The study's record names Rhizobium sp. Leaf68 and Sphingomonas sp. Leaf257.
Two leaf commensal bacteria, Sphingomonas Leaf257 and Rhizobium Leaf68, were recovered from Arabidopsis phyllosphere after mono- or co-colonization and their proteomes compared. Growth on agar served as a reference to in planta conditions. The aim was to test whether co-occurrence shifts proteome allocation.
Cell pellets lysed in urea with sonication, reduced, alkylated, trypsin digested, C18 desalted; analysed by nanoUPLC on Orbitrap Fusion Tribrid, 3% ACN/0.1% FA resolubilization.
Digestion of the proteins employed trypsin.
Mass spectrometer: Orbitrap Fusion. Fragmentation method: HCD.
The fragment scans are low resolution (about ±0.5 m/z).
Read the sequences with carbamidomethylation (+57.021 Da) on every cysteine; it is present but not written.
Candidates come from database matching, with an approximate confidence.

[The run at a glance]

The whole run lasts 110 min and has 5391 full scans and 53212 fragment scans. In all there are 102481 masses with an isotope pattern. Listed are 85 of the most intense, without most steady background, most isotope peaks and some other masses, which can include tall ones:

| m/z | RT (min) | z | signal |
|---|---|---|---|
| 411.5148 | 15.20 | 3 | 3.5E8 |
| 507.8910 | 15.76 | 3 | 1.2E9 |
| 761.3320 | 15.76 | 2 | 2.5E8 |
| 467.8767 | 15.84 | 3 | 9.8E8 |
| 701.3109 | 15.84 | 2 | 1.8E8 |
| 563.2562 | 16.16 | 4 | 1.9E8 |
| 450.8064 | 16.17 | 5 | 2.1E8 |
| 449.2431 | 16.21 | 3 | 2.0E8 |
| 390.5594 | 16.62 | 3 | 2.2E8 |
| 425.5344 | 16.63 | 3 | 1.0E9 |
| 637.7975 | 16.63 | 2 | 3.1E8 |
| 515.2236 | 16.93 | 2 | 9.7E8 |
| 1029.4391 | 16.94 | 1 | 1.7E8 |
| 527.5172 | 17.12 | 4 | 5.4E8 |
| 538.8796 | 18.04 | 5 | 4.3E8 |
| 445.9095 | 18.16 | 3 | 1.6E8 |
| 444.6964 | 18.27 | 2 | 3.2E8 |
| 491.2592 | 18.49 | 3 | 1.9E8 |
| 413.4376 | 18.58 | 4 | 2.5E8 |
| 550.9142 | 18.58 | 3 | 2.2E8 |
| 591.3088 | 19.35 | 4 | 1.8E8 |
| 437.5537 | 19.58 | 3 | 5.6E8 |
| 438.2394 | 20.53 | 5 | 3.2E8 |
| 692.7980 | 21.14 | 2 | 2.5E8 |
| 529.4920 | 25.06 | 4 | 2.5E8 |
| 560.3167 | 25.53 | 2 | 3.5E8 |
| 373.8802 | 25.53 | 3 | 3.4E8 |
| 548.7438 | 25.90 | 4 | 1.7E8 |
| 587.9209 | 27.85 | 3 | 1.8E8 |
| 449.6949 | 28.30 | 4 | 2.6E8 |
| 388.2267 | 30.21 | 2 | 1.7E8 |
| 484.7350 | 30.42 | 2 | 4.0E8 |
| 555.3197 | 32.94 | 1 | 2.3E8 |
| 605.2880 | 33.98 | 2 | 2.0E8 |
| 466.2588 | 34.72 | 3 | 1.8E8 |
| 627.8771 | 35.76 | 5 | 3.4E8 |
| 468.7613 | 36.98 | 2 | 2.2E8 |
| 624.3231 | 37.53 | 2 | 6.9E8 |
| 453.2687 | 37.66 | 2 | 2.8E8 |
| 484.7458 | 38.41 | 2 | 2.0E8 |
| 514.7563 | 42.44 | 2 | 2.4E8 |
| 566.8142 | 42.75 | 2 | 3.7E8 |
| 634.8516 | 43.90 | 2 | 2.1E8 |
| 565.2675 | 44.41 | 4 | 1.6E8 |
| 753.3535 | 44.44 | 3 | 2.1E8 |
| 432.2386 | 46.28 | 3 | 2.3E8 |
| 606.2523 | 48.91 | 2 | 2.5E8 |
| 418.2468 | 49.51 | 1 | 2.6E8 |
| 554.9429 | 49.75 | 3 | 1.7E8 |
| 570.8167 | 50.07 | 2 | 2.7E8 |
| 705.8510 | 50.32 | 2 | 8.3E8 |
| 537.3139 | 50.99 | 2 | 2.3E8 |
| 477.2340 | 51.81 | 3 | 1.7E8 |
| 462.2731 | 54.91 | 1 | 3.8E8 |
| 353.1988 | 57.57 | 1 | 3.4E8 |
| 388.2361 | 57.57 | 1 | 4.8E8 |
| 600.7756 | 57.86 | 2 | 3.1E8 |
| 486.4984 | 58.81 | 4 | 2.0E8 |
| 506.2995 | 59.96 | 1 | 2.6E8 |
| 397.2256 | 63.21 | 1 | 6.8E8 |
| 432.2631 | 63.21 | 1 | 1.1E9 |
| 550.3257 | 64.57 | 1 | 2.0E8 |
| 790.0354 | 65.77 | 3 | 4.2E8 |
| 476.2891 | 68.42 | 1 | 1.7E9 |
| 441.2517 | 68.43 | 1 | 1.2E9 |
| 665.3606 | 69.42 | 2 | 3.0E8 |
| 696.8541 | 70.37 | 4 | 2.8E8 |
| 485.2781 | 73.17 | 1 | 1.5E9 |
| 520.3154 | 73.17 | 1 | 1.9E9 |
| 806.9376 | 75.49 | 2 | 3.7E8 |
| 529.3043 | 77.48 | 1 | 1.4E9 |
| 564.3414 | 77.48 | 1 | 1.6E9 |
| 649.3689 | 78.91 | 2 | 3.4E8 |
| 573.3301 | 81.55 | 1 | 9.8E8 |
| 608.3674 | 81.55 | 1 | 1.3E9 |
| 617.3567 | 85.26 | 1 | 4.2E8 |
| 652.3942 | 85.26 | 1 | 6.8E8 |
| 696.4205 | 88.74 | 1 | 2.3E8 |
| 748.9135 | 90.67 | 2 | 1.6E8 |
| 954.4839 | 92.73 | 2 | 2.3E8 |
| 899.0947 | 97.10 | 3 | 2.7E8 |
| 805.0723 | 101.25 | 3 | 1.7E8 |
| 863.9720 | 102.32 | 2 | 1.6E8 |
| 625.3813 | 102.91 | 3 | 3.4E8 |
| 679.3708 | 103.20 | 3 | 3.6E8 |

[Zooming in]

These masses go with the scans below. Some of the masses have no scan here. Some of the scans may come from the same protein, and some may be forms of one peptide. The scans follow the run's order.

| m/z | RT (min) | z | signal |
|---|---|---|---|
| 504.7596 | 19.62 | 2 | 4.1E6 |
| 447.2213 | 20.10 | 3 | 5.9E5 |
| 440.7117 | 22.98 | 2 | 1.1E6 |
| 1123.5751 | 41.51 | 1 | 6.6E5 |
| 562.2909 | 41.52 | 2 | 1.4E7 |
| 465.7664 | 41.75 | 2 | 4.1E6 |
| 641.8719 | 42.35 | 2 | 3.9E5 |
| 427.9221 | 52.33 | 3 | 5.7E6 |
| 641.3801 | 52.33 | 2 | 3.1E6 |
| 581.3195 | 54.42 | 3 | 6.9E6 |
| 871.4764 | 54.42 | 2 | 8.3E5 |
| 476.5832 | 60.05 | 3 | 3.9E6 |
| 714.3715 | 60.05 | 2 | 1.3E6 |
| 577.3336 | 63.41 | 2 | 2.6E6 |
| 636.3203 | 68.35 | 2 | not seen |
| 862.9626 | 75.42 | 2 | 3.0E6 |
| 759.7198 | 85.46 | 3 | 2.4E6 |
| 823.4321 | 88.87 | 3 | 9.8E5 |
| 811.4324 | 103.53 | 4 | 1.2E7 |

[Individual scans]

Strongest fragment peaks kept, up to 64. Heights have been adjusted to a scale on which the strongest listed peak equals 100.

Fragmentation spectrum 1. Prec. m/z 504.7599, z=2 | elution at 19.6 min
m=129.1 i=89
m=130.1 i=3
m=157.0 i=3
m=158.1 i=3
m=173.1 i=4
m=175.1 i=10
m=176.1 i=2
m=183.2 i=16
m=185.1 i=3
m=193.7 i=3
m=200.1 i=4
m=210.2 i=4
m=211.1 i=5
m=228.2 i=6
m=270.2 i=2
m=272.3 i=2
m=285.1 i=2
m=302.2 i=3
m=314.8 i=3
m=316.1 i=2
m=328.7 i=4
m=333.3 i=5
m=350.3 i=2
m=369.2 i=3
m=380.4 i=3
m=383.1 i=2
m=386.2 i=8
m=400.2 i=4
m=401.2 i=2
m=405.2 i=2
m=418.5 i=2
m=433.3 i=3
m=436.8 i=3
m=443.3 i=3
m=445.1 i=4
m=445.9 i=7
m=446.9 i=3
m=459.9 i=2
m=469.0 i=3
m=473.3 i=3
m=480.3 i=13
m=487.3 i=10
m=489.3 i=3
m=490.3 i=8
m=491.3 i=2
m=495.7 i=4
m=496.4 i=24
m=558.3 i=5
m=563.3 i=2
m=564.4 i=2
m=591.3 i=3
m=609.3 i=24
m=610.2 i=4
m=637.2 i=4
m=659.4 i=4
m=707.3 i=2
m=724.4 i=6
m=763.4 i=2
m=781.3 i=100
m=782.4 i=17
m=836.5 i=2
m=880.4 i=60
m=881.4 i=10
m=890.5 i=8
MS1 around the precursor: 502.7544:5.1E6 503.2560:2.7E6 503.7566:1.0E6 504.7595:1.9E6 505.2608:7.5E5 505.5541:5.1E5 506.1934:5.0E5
Possible identities:
  KVGDEFGTR, 99%
From: Aspartyl/glutamyl-tRNA(Asn/Gln) amidotransferase subunit B (gatB, A0ABU5LRN3, Sphingomonas sanguinis)
Labelled peaks: 175.1 y1 | 333.3 y3 | 480.3 y4 | 609.3 y5 | 724.4 y6 | 781.3 y7 | 880.4 y8 | 228.2 b2 | 400.2 b4 | 158.1 y1-NH3 | 316.1 y3-NH3 | 591.3 y5-H2O | 707.3 y6-NH3 | 763.4 y7-H2O | 210.2 b2-H2O | 211.1 b2-NH3 | 383.1 b4-NH3 | 659.4 b6-NH3 | 200.1 a2 | 610.2 y5 13C | 782.4 y7 13C | 881.4 y8 13C

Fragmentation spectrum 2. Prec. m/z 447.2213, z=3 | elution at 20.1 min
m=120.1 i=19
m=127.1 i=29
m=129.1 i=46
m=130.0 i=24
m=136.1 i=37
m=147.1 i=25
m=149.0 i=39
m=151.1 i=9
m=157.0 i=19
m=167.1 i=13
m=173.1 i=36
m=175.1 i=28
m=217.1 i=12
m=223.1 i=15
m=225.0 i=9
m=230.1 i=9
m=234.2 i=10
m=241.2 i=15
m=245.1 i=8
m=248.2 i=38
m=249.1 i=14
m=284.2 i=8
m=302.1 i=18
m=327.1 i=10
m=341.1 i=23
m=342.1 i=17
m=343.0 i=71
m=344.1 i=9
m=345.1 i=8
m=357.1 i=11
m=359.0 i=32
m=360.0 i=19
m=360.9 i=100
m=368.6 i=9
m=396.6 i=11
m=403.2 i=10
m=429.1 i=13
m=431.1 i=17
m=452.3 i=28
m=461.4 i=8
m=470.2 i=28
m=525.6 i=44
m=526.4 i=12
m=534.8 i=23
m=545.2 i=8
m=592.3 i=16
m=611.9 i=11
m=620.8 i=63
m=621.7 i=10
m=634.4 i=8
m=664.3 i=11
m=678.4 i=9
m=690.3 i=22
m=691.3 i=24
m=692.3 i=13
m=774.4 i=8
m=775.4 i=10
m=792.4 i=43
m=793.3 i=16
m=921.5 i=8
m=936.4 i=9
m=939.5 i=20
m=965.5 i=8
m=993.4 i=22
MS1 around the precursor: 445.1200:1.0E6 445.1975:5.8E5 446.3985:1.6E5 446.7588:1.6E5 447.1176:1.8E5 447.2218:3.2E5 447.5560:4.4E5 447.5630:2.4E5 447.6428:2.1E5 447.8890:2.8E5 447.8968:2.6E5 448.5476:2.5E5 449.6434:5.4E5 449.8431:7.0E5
Possible identities:
  VGDEFGTRTETK, 99%
From: Aspartyl/glutamyl-tRNA(Asn/Gln) amidotransferase subunit B (gatB, A0ABU5LRN3, Sphingomonas sanguinis)
Labelled peaks: 147.1 y1 | 248.2 y2 | 634.4 y5 | 368.6 y6(2+) | 792.4 y7 | 396.6 y7(2+) | 939.5 y8 | 470.2 y8(2+) | 534.8 y9(2+) | 357.1 y9(3+) | 592.3 y10(2+) | 620.8 y11(2+) | 157.0 b2 | 230.1 y2-H2O | 774.4 y7-H2O | 129.1 a2 or y1-H2O | 120.1 immonium F | 793.3 y7 13C

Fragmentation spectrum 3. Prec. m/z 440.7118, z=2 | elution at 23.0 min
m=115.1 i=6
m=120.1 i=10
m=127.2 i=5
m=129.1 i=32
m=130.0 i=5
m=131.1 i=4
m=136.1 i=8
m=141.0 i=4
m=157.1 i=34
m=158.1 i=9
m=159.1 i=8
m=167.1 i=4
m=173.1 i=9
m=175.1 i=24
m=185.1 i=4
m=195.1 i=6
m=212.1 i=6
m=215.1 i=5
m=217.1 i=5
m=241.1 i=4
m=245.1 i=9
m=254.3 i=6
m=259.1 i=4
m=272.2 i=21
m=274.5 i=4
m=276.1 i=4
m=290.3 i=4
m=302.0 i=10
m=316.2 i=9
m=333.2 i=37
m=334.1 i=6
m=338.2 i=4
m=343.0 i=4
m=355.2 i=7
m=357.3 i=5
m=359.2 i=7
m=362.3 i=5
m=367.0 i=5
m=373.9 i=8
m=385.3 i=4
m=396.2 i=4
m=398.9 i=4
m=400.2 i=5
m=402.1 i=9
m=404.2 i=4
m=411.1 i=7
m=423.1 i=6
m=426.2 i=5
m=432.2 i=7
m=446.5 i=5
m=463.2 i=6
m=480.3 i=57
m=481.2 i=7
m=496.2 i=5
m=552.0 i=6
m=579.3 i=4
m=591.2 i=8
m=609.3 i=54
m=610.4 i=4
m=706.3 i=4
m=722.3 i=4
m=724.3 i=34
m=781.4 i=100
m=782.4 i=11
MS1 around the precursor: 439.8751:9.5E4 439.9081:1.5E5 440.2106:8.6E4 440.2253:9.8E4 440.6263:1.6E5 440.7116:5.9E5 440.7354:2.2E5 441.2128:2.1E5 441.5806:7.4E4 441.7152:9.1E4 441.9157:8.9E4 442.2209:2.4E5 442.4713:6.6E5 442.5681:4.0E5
Compared with scan 1, this peptide measures about 128.10 Da lighter. Shared peaks include scan 1's y1, y3, y4, y5, y6 and y7. Moved by the same mass: scan 1's b4 to 272.2 (b3 here).
Possible identities:
  VGDEFGTR, 99%
From: Aspartyl/glutamyl-tRNA(Asn/Gln) amidotransferase subunit B (gatB, A0ABU5LRN3, Sphingomonas sanguinis)
Labelled peaks: 175.1 y1 | 276.1 y2 | 333.2 y3 | 480.3 y4 | 609.3 y5 | 724.3 y6 | 781.4 y7 | 157.1 b2 | 272.2 b3 | 706.3 b7 | 259.1 y2-NH3 | 316.2 y3-NH3 | 463.2 y4-NH3 | 591.2 y5-H2O | 129.1 a2 | 120.1 immonium F | 481.2 y4 13C | 610.4 y5 13C | 782.4 y7 13C

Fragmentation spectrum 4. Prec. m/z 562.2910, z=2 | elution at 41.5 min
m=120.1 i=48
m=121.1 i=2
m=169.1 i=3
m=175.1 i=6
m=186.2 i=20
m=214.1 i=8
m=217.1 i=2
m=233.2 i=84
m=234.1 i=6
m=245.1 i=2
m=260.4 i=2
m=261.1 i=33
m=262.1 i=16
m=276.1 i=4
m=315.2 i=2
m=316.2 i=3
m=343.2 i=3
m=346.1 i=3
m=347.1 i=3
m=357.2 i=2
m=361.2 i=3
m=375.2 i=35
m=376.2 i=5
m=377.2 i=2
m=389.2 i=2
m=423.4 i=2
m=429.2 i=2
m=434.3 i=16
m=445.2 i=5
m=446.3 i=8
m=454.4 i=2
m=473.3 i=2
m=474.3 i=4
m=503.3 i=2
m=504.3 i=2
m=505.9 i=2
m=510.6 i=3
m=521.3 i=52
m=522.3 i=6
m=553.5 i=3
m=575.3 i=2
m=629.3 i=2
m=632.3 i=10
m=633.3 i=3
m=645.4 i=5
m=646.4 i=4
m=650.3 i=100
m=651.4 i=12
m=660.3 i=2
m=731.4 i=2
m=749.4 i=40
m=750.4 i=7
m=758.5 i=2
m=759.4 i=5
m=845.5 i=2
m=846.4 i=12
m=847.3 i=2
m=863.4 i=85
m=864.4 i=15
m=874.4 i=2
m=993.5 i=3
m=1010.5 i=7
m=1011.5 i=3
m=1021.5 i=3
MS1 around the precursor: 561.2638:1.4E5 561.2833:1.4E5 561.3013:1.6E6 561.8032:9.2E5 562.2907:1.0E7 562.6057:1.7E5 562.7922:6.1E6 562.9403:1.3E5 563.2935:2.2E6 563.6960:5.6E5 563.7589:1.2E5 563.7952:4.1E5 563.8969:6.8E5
Possible identities:
  LFNVESGTTR, 99%
From: Aspartyl/glutamyl-tRNA(Asn/Gln) amidotransferase subunit B (gatB, A0ABU5LRN3, Sphingomonas sanguinis)
Labelled peaks: 175.1 y1 | 276.1 y2 | 377.2 y3 | 434.3 y4 | 521.3 y5 | 650.3 y6 | 749.4 y7 | 863.4 y8 | 1010.5 y9 | 261.1 b2 | 375.2 b3 | 474.3 b4 | 503.3 y5-H2O | 504.3 y5-NH3 | 632.3 y6-H2O | 731.4 y7-H2O | 845.5 y8-H2O | 846.4 y8-NH3 | 993.5 y9-NH3 | 357.2 b3-H2O | 233.2 a2 | 446.3 a4 | 553.5 precursor-H2O(2+) | 120.1 immonium F | 376.2 b3 13C | 522.3 y5 13C | 651.4 y6 13C | 750.4 y7 13C | 847.3 y8-NH3 13C | 864.4 y8 13C | 1011.5 y9 13C

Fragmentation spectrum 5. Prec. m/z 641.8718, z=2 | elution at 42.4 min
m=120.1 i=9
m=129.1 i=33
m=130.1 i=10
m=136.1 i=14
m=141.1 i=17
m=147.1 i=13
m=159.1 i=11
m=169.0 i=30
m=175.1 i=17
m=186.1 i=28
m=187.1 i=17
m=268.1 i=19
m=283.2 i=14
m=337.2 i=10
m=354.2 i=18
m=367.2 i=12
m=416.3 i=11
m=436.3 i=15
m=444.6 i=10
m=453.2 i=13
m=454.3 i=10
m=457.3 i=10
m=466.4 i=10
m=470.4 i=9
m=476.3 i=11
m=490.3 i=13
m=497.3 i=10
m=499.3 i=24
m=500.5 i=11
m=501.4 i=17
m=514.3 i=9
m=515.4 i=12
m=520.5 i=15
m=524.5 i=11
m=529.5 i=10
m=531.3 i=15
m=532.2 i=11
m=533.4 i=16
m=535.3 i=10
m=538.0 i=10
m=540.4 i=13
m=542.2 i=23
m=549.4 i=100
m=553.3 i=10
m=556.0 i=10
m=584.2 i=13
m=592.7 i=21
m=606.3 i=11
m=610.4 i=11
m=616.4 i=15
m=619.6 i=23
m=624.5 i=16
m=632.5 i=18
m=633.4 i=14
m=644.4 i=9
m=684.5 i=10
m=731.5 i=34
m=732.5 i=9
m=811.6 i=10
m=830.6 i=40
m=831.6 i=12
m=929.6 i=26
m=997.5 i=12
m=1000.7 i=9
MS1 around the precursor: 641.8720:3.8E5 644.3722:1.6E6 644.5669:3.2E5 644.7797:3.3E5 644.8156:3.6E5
Possible identities:
  ANPAVVN[+0.9840]DLLKK, 98%
From: Aspartyl/glutamyl-tRNA(Asn/Gln) amidotransferase subunit B (gatB, A0ABU5LRN3, Sphingomonas sanguinis)
Labelled peaks: 147.1 y1 | 501.4 y4 | 616.4 y5 | 731.5 y6 | 830.6 y7 | 929.6 y8 | 1000.7 y9 | 549.4 y10(2+) | 186.1 b2 | 283.2 b3 | 354.2 b4 | 453.2 b5 | 129.1 y1-H2O | 169.0 b2-NH3 | 337.2 b4-NH3 | 436.3 b5-NH3 | 732.5 y6 13C | 831.6 y7 13C

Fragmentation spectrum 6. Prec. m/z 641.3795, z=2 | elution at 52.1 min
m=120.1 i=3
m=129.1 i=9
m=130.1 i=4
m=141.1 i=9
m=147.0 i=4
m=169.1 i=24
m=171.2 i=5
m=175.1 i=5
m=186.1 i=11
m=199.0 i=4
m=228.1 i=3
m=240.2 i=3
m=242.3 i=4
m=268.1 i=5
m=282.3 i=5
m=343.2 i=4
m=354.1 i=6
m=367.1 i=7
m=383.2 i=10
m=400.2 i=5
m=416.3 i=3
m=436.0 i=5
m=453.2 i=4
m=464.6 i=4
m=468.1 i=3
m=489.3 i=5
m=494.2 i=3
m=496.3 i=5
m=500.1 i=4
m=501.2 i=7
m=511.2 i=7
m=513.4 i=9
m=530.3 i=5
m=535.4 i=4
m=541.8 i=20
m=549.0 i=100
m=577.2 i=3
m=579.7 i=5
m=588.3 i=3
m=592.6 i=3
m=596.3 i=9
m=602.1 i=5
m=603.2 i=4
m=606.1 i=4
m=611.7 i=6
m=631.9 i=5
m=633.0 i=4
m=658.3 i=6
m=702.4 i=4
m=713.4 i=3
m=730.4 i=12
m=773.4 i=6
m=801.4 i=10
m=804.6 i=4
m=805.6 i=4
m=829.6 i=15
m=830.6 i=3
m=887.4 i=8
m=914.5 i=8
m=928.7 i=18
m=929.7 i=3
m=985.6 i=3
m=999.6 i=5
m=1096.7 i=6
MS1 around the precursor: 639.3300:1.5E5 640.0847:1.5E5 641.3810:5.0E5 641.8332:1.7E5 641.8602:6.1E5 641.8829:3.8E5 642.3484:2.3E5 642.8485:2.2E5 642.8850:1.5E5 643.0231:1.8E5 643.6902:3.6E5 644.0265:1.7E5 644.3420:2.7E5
Relative to scan 5, the neutral mass is about 0.98 Da lighter. The peaks in common include scan 5's b2, b4, b5, y1 and y10(2+).
Possible identities:
  ANPAVVNDLLKK, 99%
From: Aspartyl/glutamyl-tRNA(Asn/Gln) amidotransferase subunit B (gatB, A0ABU5LRN3, Sphingomonas sanguinis)
Labelled peaks: 147.0 y1 | 730.4 y6 | 829.6 y7 | 928.7 y8 | 999.6 y9 | 1096.7 y10 | 549.0 y10(2+) | 186.1 b2 | 354.1 b4 | 453.2 b5 | 129.1 y1-H2O | 713.4 y6-NH3 | 169.1 b2-NH3 | 830.6 y7 13C | 929.7 y8 13C

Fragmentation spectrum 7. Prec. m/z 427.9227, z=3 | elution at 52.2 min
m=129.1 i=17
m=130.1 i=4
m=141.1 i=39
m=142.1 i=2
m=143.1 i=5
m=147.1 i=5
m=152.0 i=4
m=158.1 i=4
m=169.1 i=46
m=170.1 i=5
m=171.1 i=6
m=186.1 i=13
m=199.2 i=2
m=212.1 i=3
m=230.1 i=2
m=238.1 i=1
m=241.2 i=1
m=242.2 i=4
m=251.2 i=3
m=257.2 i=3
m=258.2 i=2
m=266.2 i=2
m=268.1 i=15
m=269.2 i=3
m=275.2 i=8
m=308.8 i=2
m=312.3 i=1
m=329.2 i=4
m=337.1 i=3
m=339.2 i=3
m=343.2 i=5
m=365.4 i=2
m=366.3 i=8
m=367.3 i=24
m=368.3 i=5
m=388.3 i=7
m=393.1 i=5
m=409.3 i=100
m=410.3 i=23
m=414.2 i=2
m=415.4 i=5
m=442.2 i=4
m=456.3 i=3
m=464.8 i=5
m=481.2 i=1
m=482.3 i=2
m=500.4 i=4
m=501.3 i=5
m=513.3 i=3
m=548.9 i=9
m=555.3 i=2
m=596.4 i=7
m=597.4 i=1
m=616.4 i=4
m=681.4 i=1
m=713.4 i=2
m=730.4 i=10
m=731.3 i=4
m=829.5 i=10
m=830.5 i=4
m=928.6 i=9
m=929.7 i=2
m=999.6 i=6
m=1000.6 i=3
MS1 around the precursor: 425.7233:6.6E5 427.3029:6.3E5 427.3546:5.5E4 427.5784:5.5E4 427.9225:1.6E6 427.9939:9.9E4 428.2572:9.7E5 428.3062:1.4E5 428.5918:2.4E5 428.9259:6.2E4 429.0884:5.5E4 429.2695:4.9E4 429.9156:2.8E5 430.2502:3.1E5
The same neutral mass as scan 6, in a different charge state and at about the same time. The peaks in common include that scan's b2, y1, y6, y7, y8, y9 and y10(2+).
Possible identities:
  ANPAVVNDLLKK, 99%
From: Aspartyl/glutamyl-tRNA(Asn/Gln) amidotransferase subunit B (gatB, A0ABU5LRN3, Sphingomonas sanguinis)
Labelled peaks: 147.1 y1 | 275.2 y2 | 388.3 y3 | 501.3 y4 | 251.2 y4(2+) | 616.4 y5 | 730.4 y6 | 829.5 y7 | 415.4 y7(2+) | 928.6 y8 | 464.8 y8(2+) | 999.6 y9 | 500.4 y9(2+) | 548.9 y10(2+) | 186.1 b2 | 129.1 y1-H2O | 257.2 y2-H2O | 169.1 b2-NH3 | 266.2 b3-NH3 | 337.1 b4-NH3 | 158.1 a2 | 268.1 b6-H2O(2+) or b6-NH3(2+) | 731.3 y6 13C | 830.5 y7 13C | 929.7 y8 13C | 1000.6 y9 13C

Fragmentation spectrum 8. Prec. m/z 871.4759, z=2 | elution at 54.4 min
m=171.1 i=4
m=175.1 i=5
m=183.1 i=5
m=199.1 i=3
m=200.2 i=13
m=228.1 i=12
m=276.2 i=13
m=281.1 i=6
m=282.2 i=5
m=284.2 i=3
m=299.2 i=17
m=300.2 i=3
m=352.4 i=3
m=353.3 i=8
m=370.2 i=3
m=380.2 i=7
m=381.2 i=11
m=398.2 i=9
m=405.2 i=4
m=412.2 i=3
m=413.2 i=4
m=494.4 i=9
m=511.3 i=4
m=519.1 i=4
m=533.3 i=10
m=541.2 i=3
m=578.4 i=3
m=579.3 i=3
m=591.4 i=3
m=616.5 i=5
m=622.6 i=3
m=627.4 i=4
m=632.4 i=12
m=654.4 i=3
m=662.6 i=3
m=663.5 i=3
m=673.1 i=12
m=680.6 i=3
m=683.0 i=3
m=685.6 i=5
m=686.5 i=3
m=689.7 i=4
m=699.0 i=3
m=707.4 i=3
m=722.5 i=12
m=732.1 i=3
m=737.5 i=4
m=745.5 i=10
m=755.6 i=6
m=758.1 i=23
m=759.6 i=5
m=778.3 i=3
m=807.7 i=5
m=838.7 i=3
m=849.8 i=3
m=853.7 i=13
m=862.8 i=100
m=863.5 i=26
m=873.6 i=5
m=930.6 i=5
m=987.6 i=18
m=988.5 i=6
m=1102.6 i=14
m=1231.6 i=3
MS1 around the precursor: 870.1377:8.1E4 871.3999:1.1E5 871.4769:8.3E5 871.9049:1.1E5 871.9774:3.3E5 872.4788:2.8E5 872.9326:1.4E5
Possible identities:
  QVAVLEDGGKIVQETR, 99%
From: Aspartyl/glutamyl-tRNA(Asn/Gln) amidotransferase subunit B (gatB, A0ABU5LRN3, Sphingomonas sanguinis)
Labelled peaks: 175.1 y1 | 276.2 y2 | 405.2 y3 | 533.3 y4 | 632.4 y5 | 745.5 y6 | 873.6 y7 | 930.6 y8 | 987.6 y9 | 1102.6 y10 | 1231.6 y11 | 616.5 y11(2+) | 673.1 y12(2+) | 722.5 y13(2+) | 758.1 y14(2+) | 228.1 b2 | 299.2 b3 | 398.2 b4 | 511.3 b5 | 281.1 b3-H2O | 380.2 b4-H2O | 381.2 b4-NH3 | 737.5 b7-H2O | 200.2 a2 | 370.2 a4 | 494.4 b5-NH3 or y9(2+) | 862.8 precursor-H2O(2+) | 988.5 y9 13C

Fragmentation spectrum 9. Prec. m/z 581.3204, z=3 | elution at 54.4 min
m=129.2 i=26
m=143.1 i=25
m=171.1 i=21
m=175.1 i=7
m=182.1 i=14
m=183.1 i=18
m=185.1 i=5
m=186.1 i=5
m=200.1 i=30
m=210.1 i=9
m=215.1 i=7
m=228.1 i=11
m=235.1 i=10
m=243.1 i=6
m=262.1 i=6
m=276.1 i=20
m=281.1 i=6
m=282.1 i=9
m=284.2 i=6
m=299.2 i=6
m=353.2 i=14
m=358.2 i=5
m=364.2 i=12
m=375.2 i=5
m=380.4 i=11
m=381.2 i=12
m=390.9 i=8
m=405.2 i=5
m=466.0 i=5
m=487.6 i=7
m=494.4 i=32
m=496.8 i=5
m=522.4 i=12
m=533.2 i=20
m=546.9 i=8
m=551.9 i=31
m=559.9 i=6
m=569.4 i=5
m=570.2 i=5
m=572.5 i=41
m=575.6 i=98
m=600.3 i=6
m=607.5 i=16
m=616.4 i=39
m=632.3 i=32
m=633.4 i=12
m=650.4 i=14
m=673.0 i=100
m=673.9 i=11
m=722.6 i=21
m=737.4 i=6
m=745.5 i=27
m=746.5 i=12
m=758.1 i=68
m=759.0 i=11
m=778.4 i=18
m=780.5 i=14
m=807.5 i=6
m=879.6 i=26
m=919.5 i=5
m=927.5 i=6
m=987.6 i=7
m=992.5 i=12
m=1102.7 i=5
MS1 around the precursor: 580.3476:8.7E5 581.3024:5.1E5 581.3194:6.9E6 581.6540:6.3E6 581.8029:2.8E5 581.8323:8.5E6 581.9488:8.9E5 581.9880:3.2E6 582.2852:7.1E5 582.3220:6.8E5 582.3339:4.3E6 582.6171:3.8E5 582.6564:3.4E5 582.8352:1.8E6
Same neutral mass as scan 8, in a different charge state and at about the same time. The peaks in common include that scan's y5, y6, y9, y10, y11(2+), y12(2+), y13(2+) and y14(2+).
Possible identities:
  QVAVLEDGGKIVQETR, 99%
From: Aspartyl/glutamyl-tRNA(Asn/Gln) amidotransferase subunit B (gatB, A0ABU5LRN3, Sphingomonas sanguinis)
Labelled peaks: 175.1 y1 | 276.1 y2 | 405.2 y3 | 533.2 y4 | 632.3 y5 | 745.5 y6 | 466.0 y8(2+) | 987.6 y9 | 494.4 y9(2+) | 1102.7 y10 | 551.9 y10(2+) | 616.4 y11(2+) | 673.0 y12(2+) | 722.6 y13(2+) | 758.1 y14(2+) | 807.5 y15(2+) | 228.1 b2 | 299.2 b3 | 607.5 y11-H2O(2+) | 210.1 b2-H2O | 281.1 b3-H2O | 282.1 b3-NH3 | 380.4 b4-H2O | 381.2 b4-NH3 | 737.4 b7-H2O | 546.9 b11-H2O(2+) | 200.1 a2 | 575.6 precursor-H2O(3+) | 633.4 y5 13C | 746.5 y6 13C

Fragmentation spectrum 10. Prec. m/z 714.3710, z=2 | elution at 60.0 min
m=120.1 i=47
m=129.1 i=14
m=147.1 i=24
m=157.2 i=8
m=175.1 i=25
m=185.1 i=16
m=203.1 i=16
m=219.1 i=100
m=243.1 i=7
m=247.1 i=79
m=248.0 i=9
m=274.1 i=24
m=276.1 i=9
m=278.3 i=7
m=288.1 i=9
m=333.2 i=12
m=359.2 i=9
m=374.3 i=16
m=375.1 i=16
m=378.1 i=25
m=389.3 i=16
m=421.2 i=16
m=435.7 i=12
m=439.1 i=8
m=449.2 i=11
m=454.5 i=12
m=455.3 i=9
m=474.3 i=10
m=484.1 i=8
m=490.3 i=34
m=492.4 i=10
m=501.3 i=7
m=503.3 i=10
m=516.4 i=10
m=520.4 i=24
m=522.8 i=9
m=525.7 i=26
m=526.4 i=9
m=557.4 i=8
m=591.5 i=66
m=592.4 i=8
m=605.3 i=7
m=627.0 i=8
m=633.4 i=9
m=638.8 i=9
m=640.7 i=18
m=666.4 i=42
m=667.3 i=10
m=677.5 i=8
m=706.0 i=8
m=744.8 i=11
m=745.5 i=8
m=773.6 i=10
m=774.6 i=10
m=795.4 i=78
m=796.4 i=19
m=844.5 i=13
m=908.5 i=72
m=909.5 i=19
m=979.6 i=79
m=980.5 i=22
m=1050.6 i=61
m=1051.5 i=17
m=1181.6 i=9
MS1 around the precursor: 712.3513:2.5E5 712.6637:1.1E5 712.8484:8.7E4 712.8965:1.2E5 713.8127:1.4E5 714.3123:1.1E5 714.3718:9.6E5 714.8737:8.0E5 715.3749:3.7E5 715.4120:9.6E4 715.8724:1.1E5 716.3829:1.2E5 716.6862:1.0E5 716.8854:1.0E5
Possible identities:
  FVMAAIEYEAKR, 99%
From: Aspartyl/glutamyl-tRNA(Asn/Gln) amidotransferase subunit B (gatB, A0ABU5LRN3, Sphingomonas sanguinis)
Labelled peaks: 175.1 y1 | 374.3 y3 | 503.3 y4 | 666.4 y5 | 795.4 y6 | 908.5 y7 | 979.6 y8 | 490.3 y8(2+) | 1050.6 y9 | 525.7 y9(2+) | 1181.6 y10 | 591.5 y10(2+) | 247.1 b2 | 378.1 b3 | 449.2 b4 | 520.4 b5 | 633.4 b6 | 157.2 y1-H2O | 219.1 a2 | 421.2 a4 | 492.4 a5 | 605.3 a6 | 667.3 y5 13C | 796.4 y6 13C | 909.5 y7 13C | 980.5 y8 13C | 1051.5 y9 13C

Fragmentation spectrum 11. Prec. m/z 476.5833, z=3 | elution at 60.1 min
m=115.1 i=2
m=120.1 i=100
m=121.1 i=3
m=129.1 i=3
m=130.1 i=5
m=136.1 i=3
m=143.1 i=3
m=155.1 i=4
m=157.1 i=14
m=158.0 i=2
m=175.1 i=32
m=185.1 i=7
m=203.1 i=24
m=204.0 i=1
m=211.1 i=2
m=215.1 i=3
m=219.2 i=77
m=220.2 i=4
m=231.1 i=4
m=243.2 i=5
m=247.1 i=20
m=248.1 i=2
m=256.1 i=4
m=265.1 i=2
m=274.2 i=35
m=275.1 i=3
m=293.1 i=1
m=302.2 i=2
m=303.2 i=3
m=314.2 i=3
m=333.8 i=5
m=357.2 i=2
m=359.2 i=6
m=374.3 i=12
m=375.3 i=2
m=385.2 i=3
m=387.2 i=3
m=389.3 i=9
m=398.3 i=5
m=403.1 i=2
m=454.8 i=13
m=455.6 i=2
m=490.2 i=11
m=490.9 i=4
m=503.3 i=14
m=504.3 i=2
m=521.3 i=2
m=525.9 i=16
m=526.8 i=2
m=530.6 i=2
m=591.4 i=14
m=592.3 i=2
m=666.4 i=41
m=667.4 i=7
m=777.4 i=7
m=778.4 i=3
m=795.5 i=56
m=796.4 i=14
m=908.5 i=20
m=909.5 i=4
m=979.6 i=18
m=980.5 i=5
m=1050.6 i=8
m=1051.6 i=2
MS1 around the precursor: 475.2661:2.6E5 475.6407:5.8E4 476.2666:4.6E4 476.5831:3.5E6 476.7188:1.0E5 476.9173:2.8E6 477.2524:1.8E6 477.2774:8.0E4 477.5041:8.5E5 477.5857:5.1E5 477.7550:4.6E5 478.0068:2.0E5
The same neutral mass as scan 10, in a different charge state and at about the same time. Shared peaks include scan 10's y5, y6, y7, y8, y8(2+), y9, y9(2+) and y10(2+).
Possible identities:
  FVMAAIEYEAKR, 99%
From: Aspartyl/glutamyl-tRNA(Asn/Gln) amidotransferase subunit B (gatB, A0ABU5LRN3, Sphingomonas sanguinis)
Labelled peaks: 175.1 y1 | 303.2 y2 | 374.3 y3 | 503.3 y4 | 666.4 y5 | 333.8 y5(2+) | 795.5 y6 | 398.3 y6(2+) | 908.5 y7 | 454.8 y7(2+) | 979.6 y8 | 490.2 y8(2+) | 1050.6 y9 | 525.9 y9(2+) | 591.4 y10(2+) | 247.1 b2 | 157.1 y1-H2O | 777.4 y6-H2O | 219.2 a2 | 120.1 immonium F | 136.1 immonium Y | 375.3 y3 13C | 504.3 y4 13C | 667.4 y5 13C | 796.4 y6 13C | 909.5 y7 13C | 980.5 y8 13C | 1051.6 y9 13C

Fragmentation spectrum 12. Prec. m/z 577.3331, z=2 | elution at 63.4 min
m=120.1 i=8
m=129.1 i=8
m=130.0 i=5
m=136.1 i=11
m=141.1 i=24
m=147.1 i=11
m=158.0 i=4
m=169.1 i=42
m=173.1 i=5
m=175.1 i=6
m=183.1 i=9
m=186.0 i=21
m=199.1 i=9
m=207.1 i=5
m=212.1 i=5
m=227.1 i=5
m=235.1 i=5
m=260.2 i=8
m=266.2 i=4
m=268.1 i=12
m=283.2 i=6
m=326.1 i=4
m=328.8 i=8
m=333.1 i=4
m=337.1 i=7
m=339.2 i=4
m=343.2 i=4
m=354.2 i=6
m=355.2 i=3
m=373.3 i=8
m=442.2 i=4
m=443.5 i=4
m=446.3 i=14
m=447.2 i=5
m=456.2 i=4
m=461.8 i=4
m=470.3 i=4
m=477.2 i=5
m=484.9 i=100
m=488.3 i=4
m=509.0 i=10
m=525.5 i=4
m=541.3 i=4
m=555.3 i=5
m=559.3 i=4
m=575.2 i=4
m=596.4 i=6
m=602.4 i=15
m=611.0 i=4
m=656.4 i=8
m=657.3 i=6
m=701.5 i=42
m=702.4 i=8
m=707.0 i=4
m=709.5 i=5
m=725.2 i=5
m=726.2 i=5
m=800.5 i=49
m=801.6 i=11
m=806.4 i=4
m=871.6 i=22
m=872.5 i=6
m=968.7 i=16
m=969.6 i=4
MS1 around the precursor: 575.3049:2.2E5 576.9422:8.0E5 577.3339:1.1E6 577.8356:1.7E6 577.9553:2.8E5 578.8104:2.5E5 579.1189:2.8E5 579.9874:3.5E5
Compared with scan 6, the neutral mass is about 128.09 Da lighter. Recurring here: scan 6's b2, b4 and y1. Moved by the same mass: that scan's y6 to 602.4 (y5 here), y7 to 701.5 (y6 here), y8 to 800.5 (y7 here), y9 to 871.6 (y8 here), y10 to 968.7 (y9 here).
Possible identities:
  ANPAVVNDLLK, 99%
From: Aspartyl/glutamyl-tRNA(Asn/Gln) amidotransferase subunit B (gatB, A0ABU5LRN3, Sphingomonas sanguinis)
Labelled peaks: 147.1 y1 | 260.2 y2 | 373.3 y3 | 488.3 y4 | 602.4 y5 | 701.5 y6 | 800.5 y7 | 871.6 y8 | 968.7 y9 | 484.9 y9(2+) | 186.0 b2 | 283.2 b3 | 354.2 b4 | 129.1 y1-H2O | 470.3 y4-H2O | 169.1 b2-NH3 | 266.2 b3-NH3 | 702.4 y6 13C | 801.6 y7 13C | 872.5 y8 13C | 969.6 y9 13C

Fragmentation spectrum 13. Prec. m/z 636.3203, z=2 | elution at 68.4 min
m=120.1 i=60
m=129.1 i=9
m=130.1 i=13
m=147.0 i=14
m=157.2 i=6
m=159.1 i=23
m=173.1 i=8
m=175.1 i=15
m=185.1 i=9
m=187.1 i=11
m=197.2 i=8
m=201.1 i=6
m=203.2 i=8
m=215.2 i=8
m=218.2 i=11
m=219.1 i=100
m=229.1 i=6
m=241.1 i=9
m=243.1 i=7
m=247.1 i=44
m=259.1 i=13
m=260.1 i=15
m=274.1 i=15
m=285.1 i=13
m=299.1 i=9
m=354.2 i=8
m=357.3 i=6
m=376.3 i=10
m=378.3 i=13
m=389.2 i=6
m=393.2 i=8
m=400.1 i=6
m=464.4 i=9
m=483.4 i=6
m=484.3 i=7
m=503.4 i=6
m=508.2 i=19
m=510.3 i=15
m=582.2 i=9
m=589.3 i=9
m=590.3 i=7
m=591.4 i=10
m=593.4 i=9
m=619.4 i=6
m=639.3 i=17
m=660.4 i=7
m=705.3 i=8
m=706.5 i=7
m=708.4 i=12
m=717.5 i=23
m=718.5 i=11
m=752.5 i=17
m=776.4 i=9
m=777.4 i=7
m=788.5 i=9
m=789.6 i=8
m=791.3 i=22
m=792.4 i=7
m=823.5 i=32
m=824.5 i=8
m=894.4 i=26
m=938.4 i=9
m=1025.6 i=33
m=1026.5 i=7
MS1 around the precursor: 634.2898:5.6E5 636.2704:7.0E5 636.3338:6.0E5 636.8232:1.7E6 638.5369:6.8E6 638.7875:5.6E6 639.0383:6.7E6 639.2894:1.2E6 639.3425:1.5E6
Compared with scan 10, this peptide measures about 156.10 Da lighter. The peaks in common include scan 10's b2 and b3. Shifted by that mass: scan 10's y3 to 218.2 (y2 here), y5 to 510.3 (y4 here), y6 to 639.3 (y5 here), y7 to 752.5 (y6 here), y8 to 823.5 (y7 here).
Possible identities:
  FVMAAIEYEAK, 99%
From: Aspartyl/glutamyl-tRNA(Asn/Gln) amidotransferase subunit B (gatB, A0ABU5LRN3, Sphingomonas sanguinis)
Labelled peaks: 147.0 y1 | 218.2 y2 | 510.3 y4 | 639.3 y5 | 752.5 y6 | 823.5 y7 | 894.4 y8 | 1025.6 y9 | 247.1 b2 | 378.3 b3 | 129.1 y1-H2O | 130.1 y1-NH3 | 201.1 y2-NH3 | 229.1 b2-H2O | 219.1 a2 | 824.5 y7 13C | 1026.5 y9 13C

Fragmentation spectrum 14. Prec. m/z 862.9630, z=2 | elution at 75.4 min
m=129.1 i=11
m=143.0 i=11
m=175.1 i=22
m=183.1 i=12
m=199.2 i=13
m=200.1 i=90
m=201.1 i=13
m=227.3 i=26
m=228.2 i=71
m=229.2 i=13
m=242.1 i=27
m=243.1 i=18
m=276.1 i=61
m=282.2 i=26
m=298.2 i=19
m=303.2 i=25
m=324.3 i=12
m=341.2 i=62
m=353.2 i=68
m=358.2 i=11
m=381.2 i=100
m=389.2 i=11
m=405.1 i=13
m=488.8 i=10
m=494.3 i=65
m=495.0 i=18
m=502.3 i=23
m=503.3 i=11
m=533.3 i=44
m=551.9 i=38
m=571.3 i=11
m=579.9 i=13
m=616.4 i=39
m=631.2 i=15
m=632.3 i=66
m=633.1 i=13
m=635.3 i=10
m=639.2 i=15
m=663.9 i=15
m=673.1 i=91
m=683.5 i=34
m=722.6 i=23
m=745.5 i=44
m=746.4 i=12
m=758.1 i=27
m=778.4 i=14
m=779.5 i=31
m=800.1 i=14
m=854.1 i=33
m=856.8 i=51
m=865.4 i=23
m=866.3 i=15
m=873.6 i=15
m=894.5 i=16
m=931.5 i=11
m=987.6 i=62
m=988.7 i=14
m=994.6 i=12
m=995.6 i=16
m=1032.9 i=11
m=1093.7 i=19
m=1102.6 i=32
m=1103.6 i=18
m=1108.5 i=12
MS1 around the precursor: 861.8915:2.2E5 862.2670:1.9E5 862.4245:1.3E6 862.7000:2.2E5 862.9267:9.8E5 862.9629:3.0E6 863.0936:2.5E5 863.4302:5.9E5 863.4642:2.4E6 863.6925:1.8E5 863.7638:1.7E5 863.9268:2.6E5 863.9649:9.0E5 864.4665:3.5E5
Compared with scan 8, this peptide measures about 17.03 Da lighter. Recurring here: scan 8's y6, y7, y9, y10, y11(2+), y12(2+), y13(2+) and y14(2+). Shifted by that mass: scan 8's b3 to 282.2, b4 to 381.2, b5 to 494.3.
Possible identities:
  [-17.0265]-QVAVLEDGGKIVQETR, 99%
From: Aspartyl/glutamyl-tRNA(Asn/Gln) amidotransferase subunit B (gatB, A0ABU5LRN3, Sphingomonas sanguinis)
Labelled peaks: 175.1 y1 | 276.1 y2 | 405.1 y3 | 533.3 y4 | 632.3 y5 | 745.5 y6 | 873.6 y7 | 987.6 y9 | 1102.6 y10 | 551.9 y10(2+) | 616.4 y11(2+) | 673.1 y12(2+) | 722.6 y13(2+) | 758.1 y14(2+) | 282.2 b3 | 381.2 b4 | 494.3 b5 | 1093.7 b11 | 778.4 b8-NH3 | 183.1 a2 | 353.2 a4 | 854.1 precursor-H2O(2+) | 633.1 y5 13C | 746.4 y6 13C | 988.7 y9 13C | 1103.6 y10 13C

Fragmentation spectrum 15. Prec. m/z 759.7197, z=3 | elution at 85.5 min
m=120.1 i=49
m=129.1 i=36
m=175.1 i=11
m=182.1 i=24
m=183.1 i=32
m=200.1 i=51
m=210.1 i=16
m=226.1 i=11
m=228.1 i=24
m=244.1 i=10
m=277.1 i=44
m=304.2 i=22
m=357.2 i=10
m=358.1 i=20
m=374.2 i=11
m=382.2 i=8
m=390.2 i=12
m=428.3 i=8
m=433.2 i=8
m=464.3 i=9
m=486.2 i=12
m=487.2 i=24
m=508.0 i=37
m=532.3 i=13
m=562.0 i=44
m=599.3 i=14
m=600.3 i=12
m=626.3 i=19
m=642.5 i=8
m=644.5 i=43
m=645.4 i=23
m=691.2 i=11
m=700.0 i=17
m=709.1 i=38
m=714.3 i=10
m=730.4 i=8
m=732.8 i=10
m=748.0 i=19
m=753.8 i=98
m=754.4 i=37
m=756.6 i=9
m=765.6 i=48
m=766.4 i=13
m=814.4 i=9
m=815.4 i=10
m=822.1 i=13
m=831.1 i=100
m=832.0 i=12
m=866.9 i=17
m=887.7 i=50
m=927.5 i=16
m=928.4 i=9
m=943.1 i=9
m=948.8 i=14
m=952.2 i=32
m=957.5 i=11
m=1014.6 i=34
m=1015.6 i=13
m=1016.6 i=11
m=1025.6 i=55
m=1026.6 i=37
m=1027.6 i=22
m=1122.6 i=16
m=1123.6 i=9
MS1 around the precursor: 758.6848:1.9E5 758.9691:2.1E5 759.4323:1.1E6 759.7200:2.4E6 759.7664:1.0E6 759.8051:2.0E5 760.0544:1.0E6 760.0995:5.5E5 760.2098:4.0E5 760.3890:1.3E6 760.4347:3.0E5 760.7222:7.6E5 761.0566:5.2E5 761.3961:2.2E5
Possible identities:
  QVFEIMLETGDGPSKIVEER, 99%
From: Aspartyl/glutamyl-tRNA(Asn/Gln) amidotransferase subunit B (gatB, A0ABU5LRN3, Sphingomonas sanguinis)
Labelled peaks: 175.1 y1 | 304.2 y2 | 433.2 y3 | 532.3 y4 | 957.5 y8 | 1014.6 y9 | 508.0 y9(2+) | 644.5 y12(2+) | 709.1 y13(2+) | 765.6 y14(2+) | 831.1 y15(2+) | 887.7 y16(2+) | 952.2 y17(2+) | 1025.6 y18(2+) | 228.1 b2 | 822.1 y15-H2O(2+) | 943.1 y17-H2O(2+) | 210.1 b2-H2O | 357.2 b3-H2O | 358.1 b3-NH3 | 486.2 b4-H2O | 487.2 b4-NH3 | 599.3 b5-H2O | 730.4 b6-H2O | 200.1 a2 | 753.8 precursor-H2O(3+) | 120.1 immonium F | 1015.6 y9 13C

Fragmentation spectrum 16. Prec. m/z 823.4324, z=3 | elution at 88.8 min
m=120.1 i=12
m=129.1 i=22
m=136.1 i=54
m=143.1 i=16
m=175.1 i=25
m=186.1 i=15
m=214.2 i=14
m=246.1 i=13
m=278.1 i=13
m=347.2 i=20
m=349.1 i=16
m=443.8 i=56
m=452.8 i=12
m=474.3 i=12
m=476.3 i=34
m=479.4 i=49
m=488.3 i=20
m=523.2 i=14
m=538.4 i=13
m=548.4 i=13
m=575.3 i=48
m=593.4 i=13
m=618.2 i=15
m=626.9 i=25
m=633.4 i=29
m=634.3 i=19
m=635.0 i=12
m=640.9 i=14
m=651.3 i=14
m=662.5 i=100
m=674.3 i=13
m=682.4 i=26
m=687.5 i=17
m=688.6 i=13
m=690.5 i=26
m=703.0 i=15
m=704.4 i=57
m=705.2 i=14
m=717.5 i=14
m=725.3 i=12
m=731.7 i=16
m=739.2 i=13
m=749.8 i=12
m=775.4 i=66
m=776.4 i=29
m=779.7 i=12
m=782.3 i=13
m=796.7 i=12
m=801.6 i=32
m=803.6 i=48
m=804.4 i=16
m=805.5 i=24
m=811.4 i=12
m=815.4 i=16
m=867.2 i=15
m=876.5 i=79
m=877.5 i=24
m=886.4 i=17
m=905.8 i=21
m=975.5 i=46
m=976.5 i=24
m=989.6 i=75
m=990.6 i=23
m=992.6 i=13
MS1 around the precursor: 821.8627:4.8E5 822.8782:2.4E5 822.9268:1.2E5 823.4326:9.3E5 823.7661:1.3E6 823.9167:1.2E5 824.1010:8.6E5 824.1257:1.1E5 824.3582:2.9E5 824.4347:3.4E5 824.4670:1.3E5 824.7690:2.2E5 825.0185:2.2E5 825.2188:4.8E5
Possible identities:
  RYEALGLTAYNAGVLTAEVETAR, 99%
From: Aspartyl/glutamyl-tRNA(Asn/Gln) amidotransferase subunit B (gatB, A0ABU5LRN3, Sphingomonas sanguinis)
Labelled peaks: 175.1 y1 | 246.1 y2 | 347.2 y3 | 476.3 y4 | 575.3 y5 | 704.4 y6 | 775.4 y7 | 876.5 y8 | 989.6 y9 | 633.4 b5 | 803.6 b7 | 452.8 b8(2+) | 488.3 b9(2+) | 626.9 b11(2+) | 662.5 b12(2+) | 129.1 a1 | 975.5 b9 or y19(2+) | 136.1 immonium Y | 705.2 y6 13C | 776.4 y7 13C | 804.4 b7 13C | 877.5 y8 13C | 990.6 y9 13C

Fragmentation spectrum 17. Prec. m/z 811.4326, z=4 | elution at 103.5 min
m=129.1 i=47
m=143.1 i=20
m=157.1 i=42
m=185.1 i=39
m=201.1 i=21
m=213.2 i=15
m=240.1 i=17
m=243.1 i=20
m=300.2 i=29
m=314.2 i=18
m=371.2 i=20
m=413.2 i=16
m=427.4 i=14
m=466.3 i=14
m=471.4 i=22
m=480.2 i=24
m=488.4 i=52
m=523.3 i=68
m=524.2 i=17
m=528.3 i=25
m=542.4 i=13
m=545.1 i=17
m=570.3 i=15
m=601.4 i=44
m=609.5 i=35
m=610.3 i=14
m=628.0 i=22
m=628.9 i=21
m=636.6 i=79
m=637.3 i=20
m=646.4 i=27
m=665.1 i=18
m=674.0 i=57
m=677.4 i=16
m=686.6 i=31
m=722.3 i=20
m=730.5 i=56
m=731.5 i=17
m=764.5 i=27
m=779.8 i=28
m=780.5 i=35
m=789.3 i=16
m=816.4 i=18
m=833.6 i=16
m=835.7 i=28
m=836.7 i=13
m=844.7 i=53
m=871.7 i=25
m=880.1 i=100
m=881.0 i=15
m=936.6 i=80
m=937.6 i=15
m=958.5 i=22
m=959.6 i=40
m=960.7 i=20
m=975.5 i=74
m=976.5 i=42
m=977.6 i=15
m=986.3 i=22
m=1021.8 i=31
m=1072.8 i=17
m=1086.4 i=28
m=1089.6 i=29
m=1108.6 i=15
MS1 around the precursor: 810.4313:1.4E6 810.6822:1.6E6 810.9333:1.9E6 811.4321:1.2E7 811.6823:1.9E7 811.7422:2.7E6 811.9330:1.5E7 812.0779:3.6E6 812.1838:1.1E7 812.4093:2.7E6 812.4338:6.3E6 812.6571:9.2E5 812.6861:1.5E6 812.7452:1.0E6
Possible identities:
  GLKQTSDTGAIEAVIAEVLEKNPNQLGQYR, 99%
From: Aspartyl/glutamyl-tRNA(Asn/Gln) amidotransferase subunit B (gatB, A0ABU5LRN3, Sphingomonas sanguinis)
Labelled peaks: 466.3 y3 | 523.3 y4 | 636.6 y5 | 764.5 y6 | 975.5 y8 | 488.4 y8(2+) | 1089.6 y9 | 609.5 y10(2+) | 674.0 y11(2+) | 844.7 y14(2+) | 880.1 y15(2+) | 936.6 y16(2+) | 986.3 y17(2+) | 1021.8 y18(2+) | 1086.4 y19(2+) | 427.4 b4 | 528.3 b5 | 959.6 b10 | 1072.8 b11 | 601.4 b12(2+) | 686.6 b14(2+) | 157.1 y1-H2O | 958.5 y8-NH3 | 143.1 a2 | 730.5 b7 or y12(2+) | 524.2 y4 13C | 960.7 b10 13C | 976.5 y8 13C

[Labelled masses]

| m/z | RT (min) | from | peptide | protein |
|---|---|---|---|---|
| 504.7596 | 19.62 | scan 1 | KVGDEFGTR | gatB |
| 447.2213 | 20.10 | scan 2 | VGDEFGTRTETK | gatB |
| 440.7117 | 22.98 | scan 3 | VGDEFGTR | gatB |
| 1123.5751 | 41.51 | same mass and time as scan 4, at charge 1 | LFNVESGTTR | gatB |
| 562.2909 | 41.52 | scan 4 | LFNVESGTTR | gatB |
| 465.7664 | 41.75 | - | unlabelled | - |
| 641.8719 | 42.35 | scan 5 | ANPAVVN[+0.9840]DLLKK | gatB |
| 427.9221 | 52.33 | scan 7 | ANPAVVNDLLKK | gatB |
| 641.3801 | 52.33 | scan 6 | ANPAVVNDLLKK | gatB |
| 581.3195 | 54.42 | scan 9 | QVAVLEDGGKIVQETR | gatB |
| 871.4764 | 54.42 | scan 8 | QVAVLEDGGKIVQETR | gatB |
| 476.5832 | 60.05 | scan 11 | FVMAAIEYEAKR | gatB |
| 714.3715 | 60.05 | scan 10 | FVMAAIEYEAKR | gatB |
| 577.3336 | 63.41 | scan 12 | ANPAVVNDLLK | gatB |
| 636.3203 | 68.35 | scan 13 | FVMAAIEYEAK | gatB |
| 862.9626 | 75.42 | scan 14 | [-17.0265]-QVAVLEDGGKIVQETR | gatB |
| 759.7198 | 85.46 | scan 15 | QVFEIMLETGDGPSKIVEER | gatB |
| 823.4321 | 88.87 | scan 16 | RYEALGLTAYNAGVLTAEVETAR | gatB |
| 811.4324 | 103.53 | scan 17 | GLKQTSDTGAIEAVIAEVLEKNPNQLGQYR | gatB |

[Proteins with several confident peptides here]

- Scans 1, 2, 3, 4, 5, 6, 7, 8, 9, 10, 11, 12, 13, 14, 15, 16 and 17: 12 peptides of Aspartyl/glutamyl-tRNA(Asn/Gln) amidotransferase subunit B (gatB, A0ABU5LRN3, Sphingomonas sanguinis). These scans cover residues 216-228, 235-272, 318-340, 407-456 and 478-489 of its 493 residues.